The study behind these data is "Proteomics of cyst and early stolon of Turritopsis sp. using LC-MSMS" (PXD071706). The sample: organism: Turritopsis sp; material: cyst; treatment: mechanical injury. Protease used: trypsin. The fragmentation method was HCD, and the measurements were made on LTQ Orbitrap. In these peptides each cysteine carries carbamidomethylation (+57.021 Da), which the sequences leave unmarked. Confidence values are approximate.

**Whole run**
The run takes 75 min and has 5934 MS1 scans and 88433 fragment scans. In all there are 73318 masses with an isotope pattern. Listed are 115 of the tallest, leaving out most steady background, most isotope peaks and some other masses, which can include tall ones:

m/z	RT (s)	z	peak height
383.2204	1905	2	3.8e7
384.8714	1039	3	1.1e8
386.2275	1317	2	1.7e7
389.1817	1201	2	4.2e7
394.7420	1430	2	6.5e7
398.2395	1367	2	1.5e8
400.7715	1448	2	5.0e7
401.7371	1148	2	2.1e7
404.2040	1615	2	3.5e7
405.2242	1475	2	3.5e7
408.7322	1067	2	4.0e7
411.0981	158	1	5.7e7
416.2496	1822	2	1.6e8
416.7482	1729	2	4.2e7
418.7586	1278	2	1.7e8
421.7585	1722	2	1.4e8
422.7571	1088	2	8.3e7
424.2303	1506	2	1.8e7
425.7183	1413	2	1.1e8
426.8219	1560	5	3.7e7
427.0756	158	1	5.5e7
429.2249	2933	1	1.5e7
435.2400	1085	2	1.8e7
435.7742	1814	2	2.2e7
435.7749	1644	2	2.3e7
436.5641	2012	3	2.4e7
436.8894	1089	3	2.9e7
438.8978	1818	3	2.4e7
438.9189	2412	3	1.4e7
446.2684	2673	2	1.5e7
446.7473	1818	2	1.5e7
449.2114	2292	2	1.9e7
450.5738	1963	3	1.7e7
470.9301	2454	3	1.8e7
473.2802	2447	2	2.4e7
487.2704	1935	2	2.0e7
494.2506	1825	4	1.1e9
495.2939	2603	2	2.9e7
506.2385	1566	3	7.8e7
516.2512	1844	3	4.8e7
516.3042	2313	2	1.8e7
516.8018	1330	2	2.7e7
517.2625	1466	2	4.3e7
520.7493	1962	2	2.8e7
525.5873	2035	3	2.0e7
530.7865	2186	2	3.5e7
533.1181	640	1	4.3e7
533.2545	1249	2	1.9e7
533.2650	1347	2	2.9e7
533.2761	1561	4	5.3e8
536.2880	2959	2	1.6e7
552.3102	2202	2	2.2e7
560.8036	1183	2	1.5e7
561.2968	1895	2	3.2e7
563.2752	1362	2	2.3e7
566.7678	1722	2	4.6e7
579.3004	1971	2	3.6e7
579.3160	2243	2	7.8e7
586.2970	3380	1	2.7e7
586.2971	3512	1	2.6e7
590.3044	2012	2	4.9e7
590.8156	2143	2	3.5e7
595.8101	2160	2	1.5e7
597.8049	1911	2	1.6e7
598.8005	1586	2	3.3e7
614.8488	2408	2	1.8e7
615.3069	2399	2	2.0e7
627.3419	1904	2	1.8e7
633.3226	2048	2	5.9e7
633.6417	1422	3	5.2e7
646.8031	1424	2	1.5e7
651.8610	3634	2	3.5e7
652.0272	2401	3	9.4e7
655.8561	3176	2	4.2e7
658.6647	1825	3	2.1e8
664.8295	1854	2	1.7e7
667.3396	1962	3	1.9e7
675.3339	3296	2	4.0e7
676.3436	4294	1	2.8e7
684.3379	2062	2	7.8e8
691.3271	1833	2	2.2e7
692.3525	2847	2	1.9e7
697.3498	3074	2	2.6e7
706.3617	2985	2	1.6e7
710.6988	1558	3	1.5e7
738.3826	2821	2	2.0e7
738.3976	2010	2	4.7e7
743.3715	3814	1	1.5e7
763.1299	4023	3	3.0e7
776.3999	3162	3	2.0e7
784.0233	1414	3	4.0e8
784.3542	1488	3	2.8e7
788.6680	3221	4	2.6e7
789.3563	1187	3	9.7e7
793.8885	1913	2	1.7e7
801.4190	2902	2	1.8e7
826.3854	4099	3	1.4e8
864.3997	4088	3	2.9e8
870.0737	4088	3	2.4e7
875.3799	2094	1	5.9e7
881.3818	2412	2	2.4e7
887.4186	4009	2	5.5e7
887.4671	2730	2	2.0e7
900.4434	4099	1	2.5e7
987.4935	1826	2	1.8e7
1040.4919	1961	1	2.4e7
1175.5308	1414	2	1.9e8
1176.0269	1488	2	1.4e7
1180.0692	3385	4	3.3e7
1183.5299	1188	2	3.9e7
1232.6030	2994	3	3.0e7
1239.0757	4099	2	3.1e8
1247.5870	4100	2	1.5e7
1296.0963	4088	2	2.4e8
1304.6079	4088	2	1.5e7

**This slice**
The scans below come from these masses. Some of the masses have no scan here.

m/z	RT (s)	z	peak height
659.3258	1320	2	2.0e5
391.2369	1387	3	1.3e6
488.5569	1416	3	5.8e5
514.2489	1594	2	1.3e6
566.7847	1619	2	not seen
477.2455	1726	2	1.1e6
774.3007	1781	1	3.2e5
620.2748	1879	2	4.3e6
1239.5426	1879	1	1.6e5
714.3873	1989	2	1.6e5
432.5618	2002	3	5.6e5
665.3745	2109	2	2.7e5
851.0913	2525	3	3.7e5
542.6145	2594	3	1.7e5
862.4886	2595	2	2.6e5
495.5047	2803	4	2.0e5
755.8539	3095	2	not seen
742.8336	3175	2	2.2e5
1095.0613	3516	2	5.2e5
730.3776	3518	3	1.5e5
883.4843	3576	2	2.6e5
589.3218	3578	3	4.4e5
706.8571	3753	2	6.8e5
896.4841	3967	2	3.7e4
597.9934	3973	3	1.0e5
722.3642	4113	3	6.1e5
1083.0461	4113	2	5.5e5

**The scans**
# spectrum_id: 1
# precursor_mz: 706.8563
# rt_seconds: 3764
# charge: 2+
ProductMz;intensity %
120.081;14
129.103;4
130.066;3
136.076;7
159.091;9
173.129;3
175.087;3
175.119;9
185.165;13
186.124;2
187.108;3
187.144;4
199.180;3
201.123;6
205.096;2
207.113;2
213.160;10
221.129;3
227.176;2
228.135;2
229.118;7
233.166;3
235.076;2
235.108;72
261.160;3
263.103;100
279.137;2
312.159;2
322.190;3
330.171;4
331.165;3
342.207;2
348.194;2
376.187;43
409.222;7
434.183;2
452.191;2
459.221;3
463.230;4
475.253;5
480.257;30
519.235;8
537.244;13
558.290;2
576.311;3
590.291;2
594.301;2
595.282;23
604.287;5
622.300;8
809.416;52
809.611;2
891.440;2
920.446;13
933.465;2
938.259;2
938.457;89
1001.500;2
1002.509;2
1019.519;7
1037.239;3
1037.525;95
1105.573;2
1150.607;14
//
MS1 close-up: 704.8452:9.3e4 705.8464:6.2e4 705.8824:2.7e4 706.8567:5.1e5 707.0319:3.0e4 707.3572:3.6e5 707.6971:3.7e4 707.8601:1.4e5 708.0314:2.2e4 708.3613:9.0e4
Labelled peaks: 175.119 is y1 +R, 322.190 is y2 +F, 409.222 is y3 +S, 480.257 is y4 +A, 595.282 is y5 +D, 1037.525 is y9, 1150.607 is y10 +I, 263.103 is b2 +DF, 376.187 is b3 +I, 933.465 is b8, 463.230 is y4-NH3, 1019.519 is y9-H2O, 235.108 is a2, 348.194 is a3, 173.129 is internal SL-CO, 199.180 is internal II-CO, 201.123 is internal SL, 227.176 is internal II, 229.118 is internal LD, 233.166 is internal FI-CO, 261.160 is internal FI, 120.081 is imm. F
Interpretation: DFIIESLDASFR (confidence 98%)

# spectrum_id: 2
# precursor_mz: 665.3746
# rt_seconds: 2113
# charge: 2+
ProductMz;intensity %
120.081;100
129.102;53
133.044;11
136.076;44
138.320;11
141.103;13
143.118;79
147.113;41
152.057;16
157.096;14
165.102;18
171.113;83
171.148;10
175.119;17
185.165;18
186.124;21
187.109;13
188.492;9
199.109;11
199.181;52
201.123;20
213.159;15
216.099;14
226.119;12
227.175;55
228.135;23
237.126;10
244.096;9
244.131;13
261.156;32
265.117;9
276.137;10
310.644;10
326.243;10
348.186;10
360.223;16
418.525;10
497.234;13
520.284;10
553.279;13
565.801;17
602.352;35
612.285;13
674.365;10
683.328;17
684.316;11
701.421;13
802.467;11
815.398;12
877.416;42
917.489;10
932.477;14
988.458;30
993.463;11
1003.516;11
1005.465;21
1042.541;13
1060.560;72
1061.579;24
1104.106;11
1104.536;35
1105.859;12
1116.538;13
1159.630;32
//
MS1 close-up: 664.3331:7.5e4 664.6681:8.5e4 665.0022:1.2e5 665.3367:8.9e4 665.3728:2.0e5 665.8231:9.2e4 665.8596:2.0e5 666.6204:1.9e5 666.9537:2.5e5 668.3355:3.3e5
Labelled peaks: 147.113 is y1 +K, 261.156 is y3 +GG, 360.223 is y4 +V, 602.352 is y6 +LE, 701.421 is y7 +V, 802.467 is y8 +T, 1060.560 is y11 +GSN, 1159.630 is y12 +V, 171.113 is b2 +AV, 129.102 is y1-H2O, 186.124 is y2-H2O, 187.109 is y2-NH3, 244.131 is y3-NH3, 1042.541 is y11-H2O, 143.118 is a2
Interpretation: AVVGSNTVLEVGGK (confidence 99%)

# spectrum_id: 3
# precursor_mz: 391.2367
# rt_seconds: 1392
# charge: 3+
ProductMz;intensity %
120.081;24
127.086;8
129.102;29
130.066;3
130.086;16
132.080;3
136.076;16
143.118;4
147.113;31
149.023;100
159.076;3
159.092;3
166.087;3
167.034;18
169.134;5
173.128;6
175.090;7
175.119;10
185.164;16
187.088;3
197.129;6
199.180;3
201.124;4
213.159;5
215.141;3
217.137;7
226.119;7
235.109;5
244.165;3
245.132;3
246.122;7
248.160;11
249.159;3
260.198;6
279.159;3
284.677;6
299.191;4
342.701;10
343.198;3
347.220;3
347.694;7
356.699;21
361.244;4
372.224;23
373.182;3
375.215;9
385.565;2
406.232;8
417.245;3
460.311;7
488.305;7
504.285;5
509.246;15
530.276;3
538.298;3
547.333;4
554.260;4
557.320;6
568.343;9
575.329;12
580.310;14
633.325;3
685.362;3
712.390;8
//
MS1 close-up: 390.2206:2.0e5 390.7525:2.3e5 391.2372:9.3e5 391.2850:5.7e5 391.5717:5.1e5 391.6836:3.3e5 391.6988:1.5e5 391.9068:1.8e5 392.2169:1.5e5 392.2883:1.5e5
Labelled peaks: 147.113 is y1 +K, 248.160 is y2 +T, 361.244 is y3 +I, 460.311 is y4 +V, 299.191 is y5^2+ +H, 342.701 is y6^2+ +S, 375.215 is b3 +RAF, 575.329 is b5 +IS, 712.390 is b6 +H, 356.699 is b6^2+, 406.232 is b7^2+ +V, 129.102 is y1-H2O, 130.086 is y1-NH3, 557.320 is b5-H2O, 347.694 is b6-H2O^2+, 347.220 is a3, 547.333 is a5, 385.565 is parent-NH3^3+, 120.081 is imm. F
Interpretation: RAFISHVITK (confidence 98%)

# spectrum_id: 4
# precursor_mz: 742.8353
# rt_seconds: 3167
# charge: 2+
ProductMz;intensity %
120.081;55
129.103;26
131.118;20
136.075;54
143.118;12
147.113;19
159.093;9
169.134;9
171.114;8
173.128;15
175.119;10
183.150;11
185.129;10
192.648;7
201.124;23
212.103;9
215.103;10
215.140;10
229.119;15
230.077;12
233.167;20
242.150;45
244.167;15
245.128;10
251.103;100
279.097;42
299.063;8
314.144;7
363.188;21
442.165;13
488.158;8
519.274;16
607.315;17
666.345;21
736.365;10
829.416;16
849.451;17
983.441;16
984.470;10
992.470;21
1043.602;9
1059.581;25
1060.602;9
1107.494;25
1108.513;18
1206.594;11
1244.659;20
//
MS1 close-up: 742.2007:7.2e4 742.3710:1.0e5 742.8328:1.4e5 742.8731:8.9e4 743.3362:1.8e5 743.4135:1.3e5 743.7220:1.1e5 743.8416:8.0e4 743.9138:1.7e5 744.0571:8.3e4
Labelled peaks: 147.113 is y1 +K, 363.188 is y3 +TD, 519.274 is y5 +GV, 666.345 is y6 +F, 829.416 is y7 +Y, 992.470 is y8 +Y, 1107.494 is y9 +D, 279.097 is b2 +DY, 129.103 is y1-H2O, 251.103 is a2, 173.128 is internal VT-CO, 201.124 is internal VT, 215.103 is internal VD, 120.081 is imm. F, 136.075 is imm. Y
Interpretation: DYVDYYFGVTDK (confidence 99%)

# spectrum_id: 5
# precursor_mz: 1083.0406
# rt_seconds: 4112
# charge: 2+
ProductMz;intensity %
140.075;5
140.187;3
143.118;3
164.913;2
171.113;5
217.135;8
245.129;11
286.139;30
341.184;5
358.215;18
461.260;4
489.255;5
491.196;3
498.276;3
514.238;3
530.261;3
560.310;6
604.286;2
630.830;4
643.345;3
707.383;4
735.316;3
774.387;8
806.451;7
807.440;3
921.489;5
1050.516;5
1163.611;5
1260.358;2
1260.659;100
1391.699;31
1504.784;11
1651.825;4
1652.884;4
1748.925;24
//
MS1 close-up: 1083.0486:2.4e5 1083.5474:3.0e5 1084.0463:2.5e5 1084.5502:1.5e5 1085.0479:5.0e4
Labelled peaks: 560.310 is y5, 707.383 is y6 +F, 806.451 is y7 +V, 921.489 is y8 +D, 1050.516 is y9 +E, 1163.611 is y10 +I, 1260.659 is y11 +P, 630.830 is y11^2+, 1391.699 is y12 +M, 1504.784 is y13 +L, 1651.825 is y14 +F, 1748.925 is y15 +P, 171.113 is b2 +AV, 286.139 is b3 +D, 514.238 is b5 +MP, 774.387 is b7 +FL, 143.118 is a2, 217.135 is internal PF-CO, 245.129 is internal PF, 358.215 is internal PFL, 489.255 is internal MPFL, 491.196 is internal DMPF
Interpretation: AVDMPFLMPIEDVFSIQGR (confidence 99%)

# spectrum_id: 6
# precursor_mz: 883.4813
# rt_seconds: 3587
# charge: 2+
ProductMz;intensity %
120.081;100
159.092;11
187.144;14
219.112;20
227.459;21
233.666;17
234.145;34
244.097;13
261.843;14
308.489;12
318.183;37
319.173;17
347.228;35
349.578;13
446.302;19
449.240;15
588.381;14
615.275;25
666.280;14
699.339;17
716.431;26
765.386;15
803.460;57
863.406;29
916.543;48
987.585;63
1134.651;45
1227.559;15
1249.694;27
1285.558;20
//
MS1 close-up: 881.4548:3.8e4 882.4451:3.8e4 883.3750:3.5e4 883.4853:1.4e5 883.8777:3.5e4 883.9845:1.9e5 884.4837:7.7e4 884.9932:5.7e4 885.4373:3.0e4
Labelled peaks: 234.145 is y2 +SK, 347.228 is y3 +I, 446.302 is y4 +V, 588.381 is y6 +AA, 716.431 is y8 +GA, 803.460 is y9 +S, 916.543 is y10 +L, 987.585 is y11 +A, 1134.651 is y12 +F, 318.183 is b3 +LGF, 615.275 is b6-NH3, 219.112 is internal FA, 120.081 is imm. F
Interpretation: LGFAENFALSGAAAVISK (confidence 99%)

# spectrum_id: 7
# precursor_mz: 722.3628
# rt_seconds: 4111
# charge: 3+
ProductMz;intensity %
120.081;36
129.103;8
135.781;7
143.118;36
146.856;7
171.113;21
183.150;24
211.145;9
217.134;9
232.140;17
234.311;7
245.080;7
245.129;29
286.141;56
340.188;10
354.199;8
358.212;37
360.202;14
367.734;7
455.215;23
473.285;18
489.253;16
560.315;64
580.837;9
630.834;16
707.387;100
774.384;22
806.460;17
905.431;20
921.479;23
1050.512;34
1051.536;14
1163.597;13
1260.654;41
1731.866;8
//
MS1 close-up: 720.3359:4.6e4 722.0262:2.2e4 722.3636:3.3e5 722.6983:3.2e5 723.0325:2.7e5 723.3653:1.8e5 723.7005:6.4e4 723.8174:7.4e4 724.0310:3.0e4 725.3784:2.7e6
Same neutral mass as scan 5, at another charge and at about the same time. Shared peaks include that scan's y5, y6, y7, y8, y9, y10, y11 and y11^2+.
Labelled peaks: 232.140 is y2 +GR, 360.202 is y3 +Q, 473.285 is y4 +I, 560.315 is y5 +S, 707.387 is y6 +F, 354.199 is y6^2+, 806.460 is y7 +V, 921.479 is y8 +D, 1050.512 is y9 +E, 1163.597 is y10 +I, 1260.654 is y11 +P, 630.834 is y11^2+, 171.113 is b2 +AV, 286.141 is b3 +D, 774.384 is b7, 905.431 is b8 +M, 1731.866 is y15-NH3, 143.118 is a2, 183.150 is internal PI-CO, 211.145 is internal PI, 217.134 is internal PF-CO, 245.129 is internal PF, 340.188 is internal PIE, 358.212 is internal PFL, 455.215 is internal PIED, 489.253 is internal MPFL, 120.081 is imm. F
Interpretation: AVDMPFLMPIEDVFSIQGR (confidence 99%)

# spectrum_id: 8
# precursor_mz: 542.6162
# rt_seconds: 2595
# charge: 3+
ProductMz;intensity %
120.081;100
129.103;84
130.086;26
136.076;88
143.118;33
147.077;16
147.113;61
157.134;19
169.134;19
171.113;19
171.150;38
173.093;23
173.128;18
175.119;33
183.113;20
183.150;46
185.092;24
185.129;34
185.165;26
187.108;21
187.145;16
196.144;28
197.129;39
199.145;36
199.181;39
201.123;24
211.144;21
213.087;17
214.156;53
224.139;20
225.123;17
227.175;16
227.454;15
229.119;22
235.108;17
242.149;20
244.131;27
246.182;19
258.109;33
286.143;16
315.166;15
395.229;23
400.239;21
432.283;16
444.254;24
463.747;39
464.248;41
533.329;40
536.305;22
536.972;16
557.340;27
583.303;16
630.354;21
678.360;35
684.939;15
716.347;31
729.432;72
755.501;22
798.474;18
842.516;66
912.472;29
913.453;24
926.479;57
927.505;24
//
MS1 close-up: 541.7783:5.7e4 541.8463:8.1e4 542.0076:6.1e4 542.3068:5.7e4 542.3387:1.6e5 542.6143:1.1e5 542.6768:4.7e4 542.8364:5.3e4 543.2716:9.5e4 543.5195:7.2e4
Labelled peaks: nothing assigned
Interpretation: unidentified

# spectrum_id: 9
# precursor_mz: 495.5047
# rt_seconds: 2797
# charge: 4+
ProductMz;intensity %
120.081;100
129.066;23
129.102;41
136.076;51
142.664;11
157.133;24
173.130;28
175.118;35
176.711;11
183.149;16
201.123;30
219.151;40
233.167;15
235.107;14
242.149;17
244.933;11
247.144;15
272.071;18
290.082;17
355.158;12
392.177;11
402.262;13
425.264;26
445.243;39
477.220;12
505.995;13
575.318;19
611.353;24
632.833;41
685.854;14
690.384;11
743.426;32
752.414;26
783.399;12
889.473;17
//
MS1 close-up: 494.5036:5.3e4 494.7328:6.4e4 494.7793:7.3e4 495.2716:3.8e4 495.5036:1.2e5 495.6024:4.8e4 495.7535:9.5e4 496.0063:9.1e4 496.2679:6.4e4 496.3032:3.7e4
Labelled peaks: 175.118 is y1 +R, 425.264 is y3 +IH, 752.414 is y7, 889.473 is y8 +H, 445.243 is y8^2+, 575.318 is y10^2+ +FL, 632.833 is y11^2+ +D, 290.082 is b2 +EC, 272.071 is b2-H2O, 242.149 is internal LQ, 120.081 is imm. F
Interpretation: ECLQALDFLHGNGVIHR (confidence 90%)

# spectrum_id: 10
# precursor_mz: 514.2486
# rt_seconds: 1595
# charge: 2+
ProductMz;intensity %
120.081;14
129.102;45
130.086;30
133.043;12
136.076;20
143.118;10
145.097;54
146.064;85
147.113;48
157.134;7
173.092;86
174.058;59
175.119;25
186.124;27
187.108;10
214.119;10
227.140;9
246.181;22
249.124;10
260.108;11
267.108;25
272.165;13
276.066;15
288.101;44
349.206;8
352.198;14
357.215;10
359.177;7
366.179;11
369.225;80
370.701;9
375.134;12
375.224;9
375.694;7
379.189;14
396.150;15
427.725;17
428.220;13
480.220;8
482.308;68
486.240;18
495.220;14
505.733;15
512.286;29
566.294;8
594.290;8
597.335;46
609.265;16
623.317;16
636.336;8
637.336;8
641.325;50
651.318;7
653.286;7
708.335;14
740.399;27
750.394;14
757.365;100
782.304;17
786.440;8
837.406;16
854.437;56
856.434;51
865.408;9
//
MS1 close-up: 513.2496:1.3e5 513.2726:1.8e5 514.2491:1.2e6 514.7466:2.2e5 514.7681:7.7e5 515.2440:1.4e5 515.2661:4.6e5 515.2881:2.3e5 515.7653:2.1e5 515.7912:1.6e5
Labelled peaks: 147.113 is y1 +K, 246.181 is y2 +V, 375.224 is y3 +E, 512.286 is y4 +H, 641.325 is y5 +E, 740.399 is y6 +V, 370.701 is y6^2+, 854.437 is y7 +N, 427.725 is y7^2+, 174.058 is b1 +[+42.0106]-M, 288.101 is b2 +N, 129.102 is y1-H2O, 130.086 is y1-NH3, 357.215 is y3-H2O, 623.317 is y5-H2O, 837.406 is y7-NH3, 146.064 is a1, 260.108 is a2, 359.177 is a3, 505.733 is parent-NH3^2+, 366.179 is internal VEH, 396.150 is internal EHE, 480.220 is internal NVEH, 495.220 is internal VEHE
Interpretation: [+42.0106]-MNVEHEVK (confidence 99%)
Another precursor seems to contribute: TAVCDIPPR, charge 2, m/z 514.76; its peaks: 173.092 is b2, 175.119 is y1, 369.225 is y3, 482.308 is y4, 597.335 is y5, 757.365 is y6, 856.434 is y7

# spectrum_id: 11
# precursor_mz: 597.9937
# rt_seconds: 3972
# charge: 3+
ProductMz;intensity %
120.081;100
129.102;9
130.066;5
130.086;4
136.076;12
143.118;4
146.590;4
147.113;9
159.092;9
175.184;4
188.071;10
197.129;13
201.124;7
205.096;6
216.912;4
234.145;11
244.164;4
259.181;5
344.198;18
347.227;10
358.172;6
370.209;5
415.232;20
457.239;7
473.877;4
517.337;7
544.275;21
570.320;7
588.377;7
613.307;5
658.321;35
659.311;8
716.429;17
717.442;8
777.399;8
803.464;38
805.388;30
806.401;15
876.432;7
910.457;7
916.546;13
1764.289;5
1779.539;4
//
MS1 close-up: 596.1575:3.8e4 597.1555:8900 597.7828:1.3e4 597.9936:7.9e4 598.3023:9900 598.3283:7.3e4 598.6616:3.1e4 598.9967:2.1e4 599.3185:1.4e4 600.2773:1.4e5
Against scan 6, this peptide measures about 26.01 Da heavier. The peaks in common include scan 6's y2, y3, y6, y8, y9 and y10. Shifted by that mass: that scan's b3 to 344.198.
Labelled peaks: 147.113 is y1 +K, 234.145 is y2 +S, 347.227 is y3 +I, 517.337 is y5 +AV, 588.377 is y6 +A, 716.429 is y8 +GA, 803.464 is y9 +S, 916.546 is y10 +L, 197.129 is b2 +[+26.0157]-LG, 344.198 is b3 +F, 415.232 is b4 +A, 544.275 is b5 +E, 658.321 is b6 +N, 805.388 is b7 +F, 876.432 is b8 +A, 129.102 is y1-H2O, 130.086 is y1-NH3, 777.399 is a7, 201.124 is internal LS, 205.096 is internal GF, 120.081 is imm. F
Interpretation: [+26.0157]-LGFAENFALSGAAAVISK (confidence 90%)

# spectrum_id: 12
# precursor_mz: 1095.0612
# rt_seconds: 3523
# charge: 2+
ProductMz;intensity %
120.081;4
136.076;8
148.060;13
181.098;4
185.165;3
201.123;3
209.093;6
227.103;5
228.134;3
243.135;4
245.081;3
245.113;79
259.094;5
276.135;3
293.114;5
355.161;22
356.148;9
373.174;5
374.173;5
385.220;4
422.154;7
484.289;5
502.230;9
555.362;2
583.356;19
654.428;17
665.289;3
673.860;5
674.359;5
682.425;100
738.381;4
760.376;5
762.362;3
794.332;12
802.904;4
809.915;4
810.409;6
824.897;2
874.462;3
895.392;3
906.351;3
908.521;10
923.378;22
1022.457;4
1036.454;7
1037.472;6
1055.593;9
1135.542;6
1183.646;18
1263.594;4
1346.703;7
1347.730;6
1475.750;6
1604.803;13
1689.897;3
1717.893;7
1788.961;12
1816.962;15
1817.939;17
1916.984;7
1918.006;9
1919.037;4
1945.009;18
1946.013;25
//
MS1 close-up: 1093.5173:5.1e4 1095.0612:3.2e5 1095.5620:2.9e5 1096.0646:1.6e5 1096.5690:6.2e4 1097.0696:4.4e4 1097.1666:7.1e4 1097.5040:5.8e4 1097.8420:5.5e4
Labelled peaks: 148.060 is y1 +E, 245.113 is y2 +P, 373.174 is y3 +Q, 385.220 is b3 +RVE, 484.289 is b4 +V, 583.356 is b5 +V, 682.425 is b6 +V, 908.521 is b8 +PE, 1055.593 is b9 +F, 1183.646 is b10 +Q, 1346.703 is b11 +Y, 673.860 is b11^2+, 1475.750 is b12 +E, 738.381 is b12^2+, 1604.803 is b13 +E, 802.904 is b13^2+, 1717.893 is b14 +L, 1816.962 is b15 +V, 1945.009 is b16 +Q, 227.103 is y2-H2O, 355.161 is y3-H2O, 356.148 is y3-NH3, 1263.594 is y10-H2O, 555.362 is a5, 654.428 is a6, 1689.897 is a14, 1788.961 is a15, 228.134 is internal VQ, 243.135 is internal EL, 259.094 is internal EE, 276.135 is internal FQ, 293.114 is internal YE, 374.173 is internal PEF, 422.154 is internal YEE, 502.230 is internal PEFQ, 665.289 is internal PEFQY, 794.332 is internal PEFQYE, 120.081 is imm. F, 136.076 is imm. Y, 674.359 is b11^2+ isotope, 1946.013 is b16 isotope
Interpretation: RVEVVVPEFQYEELVQPE (confidence 99%)

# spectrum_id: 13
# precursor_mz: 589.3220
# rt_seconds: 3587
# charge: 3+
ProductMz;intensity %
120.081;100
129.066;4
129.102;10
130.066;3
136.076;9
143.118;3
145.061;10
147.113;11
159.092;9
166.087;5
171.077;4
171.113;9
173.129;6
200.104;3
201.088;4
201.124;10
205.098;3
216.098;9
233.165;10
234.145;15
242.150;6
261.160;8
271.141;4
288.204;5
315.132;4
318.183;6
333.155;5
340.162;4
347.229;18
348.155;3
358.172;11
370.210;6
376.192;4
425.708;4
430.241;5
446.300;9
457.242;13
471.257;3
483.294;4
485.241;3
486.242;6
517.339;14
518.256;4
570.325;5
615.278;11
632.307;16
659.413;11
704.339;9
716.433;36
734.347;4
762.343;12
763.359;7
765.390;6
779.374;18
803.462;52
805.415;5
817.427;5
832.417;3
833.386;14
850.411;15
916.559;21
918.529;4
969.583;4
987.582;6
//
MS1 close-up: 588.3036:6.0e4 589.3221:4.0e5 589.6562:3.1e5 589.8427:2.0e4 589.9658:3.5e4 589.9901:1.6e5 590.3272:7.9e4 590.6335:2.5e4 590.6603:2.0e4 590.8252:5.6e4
The same neutral mass as scan 6, in a different charge state and at about the same time. The peaks in common include that scan's b3, y2, y3, y4, y8, y9, y10 and y11.
Labelled peaks: 147.113 is y1 +K, 234.145 is y2 +S, 347.229 is y3 +I, 446.300 is y4 +V, 517.339 is y5 +A, 659.413 is y7 +AA, 716.433 is y8 +G, 803.462 is y9 +S, 916.559 is y10 +L, 987.582 is y11 +A, 171.113 is b2 +LG, 318.183 is b3 +F, 518.256 is b5 +AE, 632.307 is b6 +N, 779.374 is b7 +F, 850.411 is b8 +A, 129.102 is y1-H2O, 969.583 is y11-H2O, 615.278 is b6-NH3, 762.343 is b7-NH3, 833.386 is b8-NH3, 143.118 is a2, 129.066 is internal GA, 145.061 is internal SG, 173.129 is internal LS-CO, 200.104 is internal GAA, 201.088 is internal AE, 201.124 is internal LS, 205.098 is internal GF, 216.098 is internal SGA, 242.150 is internal AAV, 271.141 is internal GAAA, 315.132 is internal AEN, 333.155 is internal NFA, 348.155 is internal FAE, 120.081 is imm. F
Interpretation: LGFAENFALSGAAAVISK (confidence 99%)

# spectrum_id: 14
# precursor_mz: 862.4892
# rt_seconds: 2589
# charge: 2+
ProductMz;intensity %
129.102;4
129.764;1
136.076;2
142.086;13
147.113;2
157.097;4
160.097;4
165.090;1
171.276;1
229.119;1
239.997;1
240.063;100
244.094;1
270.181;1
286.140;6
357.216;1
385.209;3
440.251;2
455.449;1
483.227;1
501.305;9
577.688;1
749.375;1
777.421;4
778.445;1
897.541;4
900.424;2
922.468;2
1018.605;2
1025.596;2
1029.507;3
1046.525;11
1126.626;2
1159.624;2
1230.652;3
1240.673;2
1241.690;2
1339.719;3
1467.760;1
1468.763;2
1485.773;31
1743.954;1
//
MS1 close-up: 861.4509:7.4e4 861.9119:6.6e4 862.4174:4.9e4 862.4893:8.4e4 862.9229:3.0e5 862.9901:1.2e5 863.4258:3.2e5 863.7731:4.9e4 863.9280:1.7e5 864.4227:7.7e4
Labelled peaks: 147.113 is y1 +K, 501.305 is y5, 897.541 is y9, 1025.596 is y11 +GA, 1240.673 is y13 +NT, 157.097 is b2 +GV, 286.140 is b3 +E, 385.209 is b4 +V, 129.102 is a2, 357.216 is a4
Interpretation: GVEVVNTGAPISVPVGTK (confidence 99%)

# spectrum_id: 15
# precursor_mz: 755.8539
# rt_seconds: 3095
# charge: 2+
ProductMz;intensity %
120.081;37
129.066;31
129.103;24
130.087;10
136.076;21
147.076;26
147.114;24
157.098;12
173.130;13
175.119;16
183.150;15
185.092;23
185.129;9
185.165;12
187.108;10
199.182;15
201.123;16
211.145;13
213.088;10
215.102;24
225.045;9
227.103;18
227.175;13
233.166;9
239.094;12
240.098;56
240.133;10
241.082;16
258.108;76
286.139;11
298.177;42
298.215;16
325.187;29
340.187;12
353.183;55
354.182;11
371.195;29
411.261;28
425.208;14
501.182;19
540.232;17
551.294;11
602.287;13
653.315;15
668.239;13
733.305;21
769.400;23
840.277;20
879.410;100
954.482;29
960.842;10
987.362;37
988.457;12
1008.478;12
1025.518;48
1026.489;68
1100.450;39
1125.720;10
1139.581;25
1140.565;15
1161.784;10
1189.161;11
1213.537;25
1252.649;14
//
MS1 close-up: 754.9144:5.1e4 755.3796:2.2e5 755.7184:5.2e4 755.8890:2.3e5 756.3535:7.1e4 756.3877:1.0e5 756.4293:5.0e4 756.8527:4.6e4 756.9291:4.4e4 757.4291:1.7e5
Labelled peaks: 147.114 is y1 +K, 668.239 is y5, 840.277 is y7 +GD, 987.362 is y8 +F, 1100.450 is y9 +I, 1213.537 is y10 +I, 185.092 is b2 +SP, 298.177 is b3 +L, 411.261 is b4 +I, 129.103 is y1-H2O, 130.087 is y1-NH3, 157.098 is a2, 120.081 is imm. F
Interpretation: SPLIIFGDCDMDK (confidence 99%)

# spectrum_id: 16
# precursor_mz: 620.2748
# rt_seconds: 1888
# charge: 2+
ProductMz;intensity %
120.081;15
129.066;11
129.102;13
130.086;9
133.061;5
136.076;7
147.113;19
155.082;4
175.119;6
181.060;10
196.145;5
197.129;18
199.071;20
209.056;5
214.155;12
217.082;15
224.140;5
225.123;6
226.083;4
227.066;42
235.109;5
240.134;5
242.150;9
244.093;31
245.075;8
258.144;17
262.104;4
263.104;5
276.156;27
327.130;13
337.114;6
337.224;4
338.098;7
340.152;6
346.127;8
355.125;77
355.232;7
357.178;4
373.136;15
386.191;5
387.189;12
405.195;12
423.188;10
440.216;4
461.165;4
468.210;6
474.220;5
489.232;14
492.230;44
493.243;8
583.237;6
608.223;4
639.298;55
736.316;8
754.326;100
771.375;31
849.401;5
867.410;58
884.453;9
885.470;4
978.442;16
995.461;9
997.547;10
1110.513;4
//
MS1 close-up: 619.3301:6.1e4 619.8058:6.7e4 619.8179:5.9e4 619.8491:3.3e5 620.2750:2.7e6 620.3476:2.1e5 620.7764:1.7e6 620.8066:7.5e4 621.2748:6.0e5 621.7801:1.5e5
Labelled peaks: 147.113 is y1 +K, 276.156 is y2 +E, 405.195 is y3 +E, 492.230 is y4 +S, 639.298 is y5 +F, 754.326 is y6 +D, 867.410 is y7 +L, 995.461 is y8 +Q, 245.075 is b2 +ED, 373.136 is b3 +Q, 129.102 is y1-H2O, 130.086 is y1-NH3, 258.144 is y2-H2O, 387.189 is y3-H2O, 474.220 is y4-H2O, 736.316 is y6-H2O, 849.401 is y7-H2O, 978.442 is y8-NH3, 489.232 is y8-H2O^2+, 227.066 is b2-H2O, 355.125 is b3-H2O, 468.210 is b4-H2O, 583.237 is b5-H2O, 217.082 is a2, 214.155 is internal QL-CO, 235.109 is internal FS, 242.150 is internal QL, 244.093 is internal DQ, 263.104 is internal DF, 346.127 is internal SEE, 357.178 is internal DQL, 120.081 is imm. F
Interpretation: EDQLDFSEEK (confidence 99%)

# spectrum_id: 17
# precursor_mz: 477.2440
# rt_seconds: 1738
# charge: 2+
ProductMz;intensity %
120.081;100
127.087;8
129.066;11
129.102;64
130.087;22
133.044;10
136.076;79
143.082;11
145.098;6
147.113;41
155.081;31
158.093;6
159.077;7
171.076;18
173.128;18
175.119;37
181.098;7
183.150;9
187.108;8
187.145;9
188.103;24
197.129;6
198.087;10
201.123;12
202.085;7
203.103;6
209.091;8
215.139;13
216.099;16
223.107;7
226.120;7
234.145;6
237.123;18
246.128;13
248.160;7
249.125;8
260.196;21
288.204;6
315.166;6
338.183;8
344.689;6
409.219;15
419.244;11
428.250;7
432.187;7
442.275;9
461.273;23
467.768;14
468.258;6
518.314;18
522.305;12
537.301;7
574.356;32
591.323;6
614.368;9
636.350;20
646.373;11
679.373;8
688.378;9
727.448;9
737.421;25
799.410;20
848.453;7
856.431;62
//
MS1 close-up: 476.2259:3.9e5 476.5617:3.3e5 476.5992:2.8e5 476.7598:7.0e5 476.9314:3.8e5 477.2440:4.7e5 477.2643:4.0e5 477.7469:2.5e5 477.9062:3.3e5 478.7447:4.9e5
Labelled peaks: 175.119 is y1 +R, 338.183 is y2 +Y, 409.219 is y3 +A, 522.305 is y4 +I, 636.350 is y5 +N, 799.410 is y6 +Y, 856.431 is y7 +G, 155.081 is b2 +PG, 432.187 is b4 +YN, 158.093 is y1-NH3, 127.087 is a2, 136.076 is imm. Y
Interpretation: PGYNIAYR (confidence 99%)

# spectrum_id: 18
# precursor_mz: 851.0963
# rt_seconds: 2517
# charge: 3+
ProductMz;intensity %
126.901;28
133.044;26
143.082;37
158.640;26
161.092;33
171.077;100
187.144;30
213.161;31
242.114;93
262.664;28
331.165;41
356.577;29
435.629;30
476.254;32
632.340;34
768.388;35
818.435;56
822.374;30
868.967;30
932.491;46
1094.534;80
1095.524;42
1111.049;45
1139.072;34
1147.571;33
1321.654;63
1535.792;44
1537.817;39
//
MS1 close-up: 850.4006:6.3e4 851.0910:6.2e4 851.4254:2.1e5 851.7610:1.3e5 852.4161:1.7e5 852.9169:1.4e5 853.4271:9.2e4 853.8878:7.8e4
Labelled peaks: 476.254 is y4, 818.435 is y7 +GER, 1094.534 is y9 +FE, 1321.654 is y11 +QV, 1535.792 is y13 +TI, 768.388 is y13^2+, 932.491 is y16^2+ +QTV, 1111.049 is y19^2+ +DNQ, 331.165 is b4, 171.077 is b2-H2O, 242.114 is b3-H2O, 161.092 is a2, 143.082 is internal AA
Interpretation: STAADNQQTVTIQVFEGERPMTK (confidence 90%)

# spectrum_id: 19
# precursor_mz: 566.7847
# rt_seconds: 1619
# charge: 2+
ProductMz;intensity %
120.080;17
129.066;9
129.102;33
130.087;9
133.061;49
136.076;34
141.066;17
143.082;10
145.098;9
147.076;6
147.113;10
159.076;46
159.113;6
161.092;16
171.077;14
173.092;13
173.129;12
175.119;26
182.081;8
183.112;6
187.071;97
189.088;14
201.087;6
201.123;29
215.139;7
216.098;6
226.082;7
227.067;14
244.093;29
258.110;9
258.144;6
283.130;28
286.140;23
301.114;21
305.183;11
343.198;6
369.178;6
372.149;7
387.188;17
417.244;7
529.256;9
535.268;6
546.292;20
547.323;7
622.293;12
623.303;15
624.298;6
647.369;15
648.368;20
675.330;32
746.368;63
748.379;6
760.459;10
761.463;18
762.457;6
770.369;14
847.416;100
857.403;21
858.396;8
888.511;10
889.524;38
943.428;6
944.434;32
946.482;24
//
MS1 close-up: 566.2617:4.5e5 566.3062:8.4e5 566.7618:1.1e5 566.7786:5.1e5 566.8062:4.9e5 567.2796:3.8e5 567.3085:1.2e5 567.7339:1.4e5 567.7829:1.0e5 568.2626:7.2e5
Labelled peaks: 175.119 is y1 +R, 675.330 is y6, 746.368 is y7 +A, 847.416 is y8 +T, 946.482 is y9 +V, 187.071 is b2 +EG, 286.140 is b3 +V, 387.188 is b4 +T, 369.178 is b4-H2O, 159.076 is a2, 258.144 is a3, 226.082 is internal GEG-H2O, 244.093 is internal GEG
Interpretation: EGVTAGEGKER (confidence 55%)

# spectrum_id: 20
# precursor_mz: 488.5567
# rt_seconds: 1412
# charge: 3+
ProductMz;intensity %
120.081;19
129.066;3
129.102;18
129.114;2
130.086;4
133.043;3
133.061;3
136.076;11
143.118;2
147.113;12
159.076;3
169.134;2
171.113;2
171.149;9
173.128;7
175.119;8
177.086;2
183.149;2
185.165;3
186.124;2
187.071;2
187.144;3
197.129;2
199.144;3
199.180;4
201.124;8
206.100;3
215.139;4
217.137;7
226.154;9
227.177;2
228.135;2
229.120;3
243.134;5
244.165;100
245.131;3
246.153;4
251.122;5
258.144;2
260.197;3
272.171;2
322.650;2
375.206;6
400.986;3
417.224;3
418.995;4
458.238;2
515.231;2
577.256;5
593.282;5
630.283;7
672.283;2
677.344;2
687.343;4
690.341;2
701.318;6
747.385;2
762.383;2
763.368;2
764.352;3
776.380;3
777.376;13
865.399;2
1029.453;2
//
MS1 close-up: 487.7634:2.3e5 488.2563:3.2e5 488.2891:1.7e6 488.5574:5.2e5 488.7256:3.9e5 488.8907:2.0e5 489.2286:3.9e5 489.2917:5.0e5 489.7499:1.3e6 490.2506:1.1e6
Labelled peaks: 147.113 is y1 +K, 764.352 is y7, 1029.453 is y10 +AGH, 515.231 is y10^2+, 593.282 is y12^2+ +GV, 129.102 is y1-H2O, 130.086 is y1-NH3, 251.122 is a2, 120.081 is imm. F
Interpretation: MFGVAGHENTTGDK (confidence 60%)

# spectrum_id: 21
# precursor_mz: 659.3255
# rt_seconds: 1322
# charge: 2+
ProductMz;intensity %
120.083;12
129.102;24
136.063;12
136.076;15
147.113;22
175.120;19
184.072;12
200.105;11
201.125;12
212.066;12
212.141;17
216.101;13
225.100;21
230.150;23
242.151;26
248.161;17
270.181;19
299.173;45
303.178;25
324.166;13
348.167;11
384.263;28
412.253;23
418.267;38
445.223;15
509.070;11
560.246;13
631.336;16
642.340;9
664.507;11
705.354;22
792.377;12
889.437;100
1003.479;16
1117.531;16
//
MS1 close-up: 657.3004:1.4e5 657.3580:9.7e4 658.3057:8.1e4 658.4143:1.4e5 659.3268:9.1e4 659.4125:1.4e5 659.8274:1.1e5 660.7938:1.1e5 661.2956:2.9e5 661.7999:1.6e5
Labelled peaks: 175.120 is y1 +R, 303.178 is y3 +GA, 705.354 is y7, 792.377 is y8 +S, 889.437 is y9 +P, 445.223 is y9^2+, 1003.479 is y10 +N, 1117.531 is y11 +N, 201.125 is b2 +VT
Interpretation: VTNNPSSSLDGAR (confidence 99%)

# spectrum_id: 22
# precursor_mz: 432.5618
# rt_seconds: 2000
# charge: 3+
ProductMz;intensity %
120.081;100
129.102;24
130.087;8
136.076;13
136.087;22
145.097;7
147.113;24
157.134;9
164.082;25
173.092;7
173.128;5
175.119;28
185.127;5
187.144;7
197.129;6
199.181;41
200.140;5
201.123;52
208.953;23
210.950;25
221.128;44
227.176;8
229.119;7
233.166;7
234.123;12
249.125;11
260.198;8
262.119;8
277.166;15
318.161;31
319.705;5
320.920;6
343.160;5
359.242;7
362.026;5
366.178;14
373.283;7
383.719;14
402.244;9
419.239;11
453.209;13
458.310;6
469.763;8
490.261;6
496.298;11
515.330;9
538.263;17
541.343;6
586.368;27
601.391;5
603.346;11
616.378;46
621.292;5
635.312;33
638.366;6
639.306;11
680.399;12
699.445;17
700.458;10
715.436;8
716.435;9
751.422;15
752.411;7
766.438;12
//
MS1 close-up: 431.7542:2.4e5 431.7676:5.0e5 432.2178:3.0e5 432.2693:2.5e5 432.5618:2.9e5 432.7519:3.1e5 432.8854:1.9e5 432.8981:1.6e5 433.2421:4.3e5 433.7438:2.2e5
Labelled peaks: 175.119 is y1 +R, 359.242 is y3 +AL, 496.298 is y4 +H, 766.438 is y7 +AAQ, 383.719 is y7^2+, 419.239 is y8^2+ +A, 469.763 is y9^2+ +T
Interpretation: EDITAAAQHALR (confidence 90%)

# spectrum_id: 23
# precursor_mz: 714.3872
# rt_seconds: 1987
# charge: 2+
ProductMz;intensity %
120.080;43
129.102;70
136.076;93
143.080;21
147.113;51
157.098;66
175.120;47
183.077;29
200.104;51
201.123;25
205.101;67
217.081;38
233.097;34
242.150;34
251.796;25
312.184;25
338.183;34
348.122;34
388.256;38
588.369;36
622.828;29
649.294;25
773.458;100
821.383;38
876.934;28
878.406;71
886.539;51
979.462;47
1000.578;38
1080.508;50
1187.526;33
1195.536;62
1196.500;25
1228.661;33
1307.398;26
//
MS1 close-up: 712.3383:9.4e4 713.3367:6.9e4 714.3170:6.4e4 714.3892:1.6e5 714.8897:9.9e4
Labelled peaks: 147.113 is y1 +K, 388.256 is y4 +GAL, 588.369 is y6 +SI, 773.458 is y8 +NA, 886.539 is y9 +I, 1000.578 is y10 +N, 1228.661 is y12 +NN, 200.104 is b2 +AQ, 129.102 is y1-H2O, 183.077 is b2-NH3, 1080.508 is b11-NH3, 242.150 is internal IGA
Interpretation: AQNNNINASIGALK (confidence 99%)

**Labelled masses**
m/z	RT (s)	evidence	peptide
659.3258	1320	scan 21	VTNNPSSSLDGAR
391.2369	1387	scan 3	RAFISHVITK
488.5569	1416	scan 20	MFGVAGHENTTGDK (uncertain)
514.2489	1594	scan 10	[+42.0106]-MNVEHEVK
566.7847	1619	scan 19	EGVTAGEGKER (uncertain)
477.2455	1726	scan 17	PGYNIAYR
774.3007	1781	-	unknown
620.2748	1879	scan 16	EDQLDFSEEK
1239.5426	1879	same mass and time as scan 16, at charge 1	EDQLDFSEEK
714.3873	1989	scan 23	AQNNNINASIGALK
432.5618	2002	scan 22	EDITAAAQHALR
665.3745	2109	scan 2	AVVGSNTVLEVGGK
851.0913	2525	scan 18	STAADNQQTVTIQVFEGERPMTK
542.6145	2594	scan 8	unknown
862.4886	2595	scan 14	GVEVVNTGAPISVPVGTK
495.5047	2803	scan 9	ECLQALDFLHGNGVIHR
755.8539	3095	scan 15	SPLIIFGDCDMDK
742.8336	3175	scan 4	DYVDYYFGVTDK
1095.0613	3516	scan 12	RVEVVVPEFQYEELVQPE
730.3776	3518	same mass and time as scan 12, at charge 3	RVEVVVPEFQYEELVQPE
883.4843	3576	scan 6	LGFAENFALSGAAAVISK
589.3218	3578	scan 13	LGFAENFALSGAAAVISK
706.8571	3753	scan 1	DFIIESLDASFR
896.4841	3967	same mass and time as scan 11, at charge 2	[+26.0157]-LGFAENFALSGAAAVISK
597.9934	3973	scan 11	[+26.0157]-LGFAENFALSGAAAVISK
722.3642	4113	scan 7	AVDMPFLMPIEDVFSIQGR
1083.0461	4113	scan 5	AVDMPFLMPIEDVFSIQGR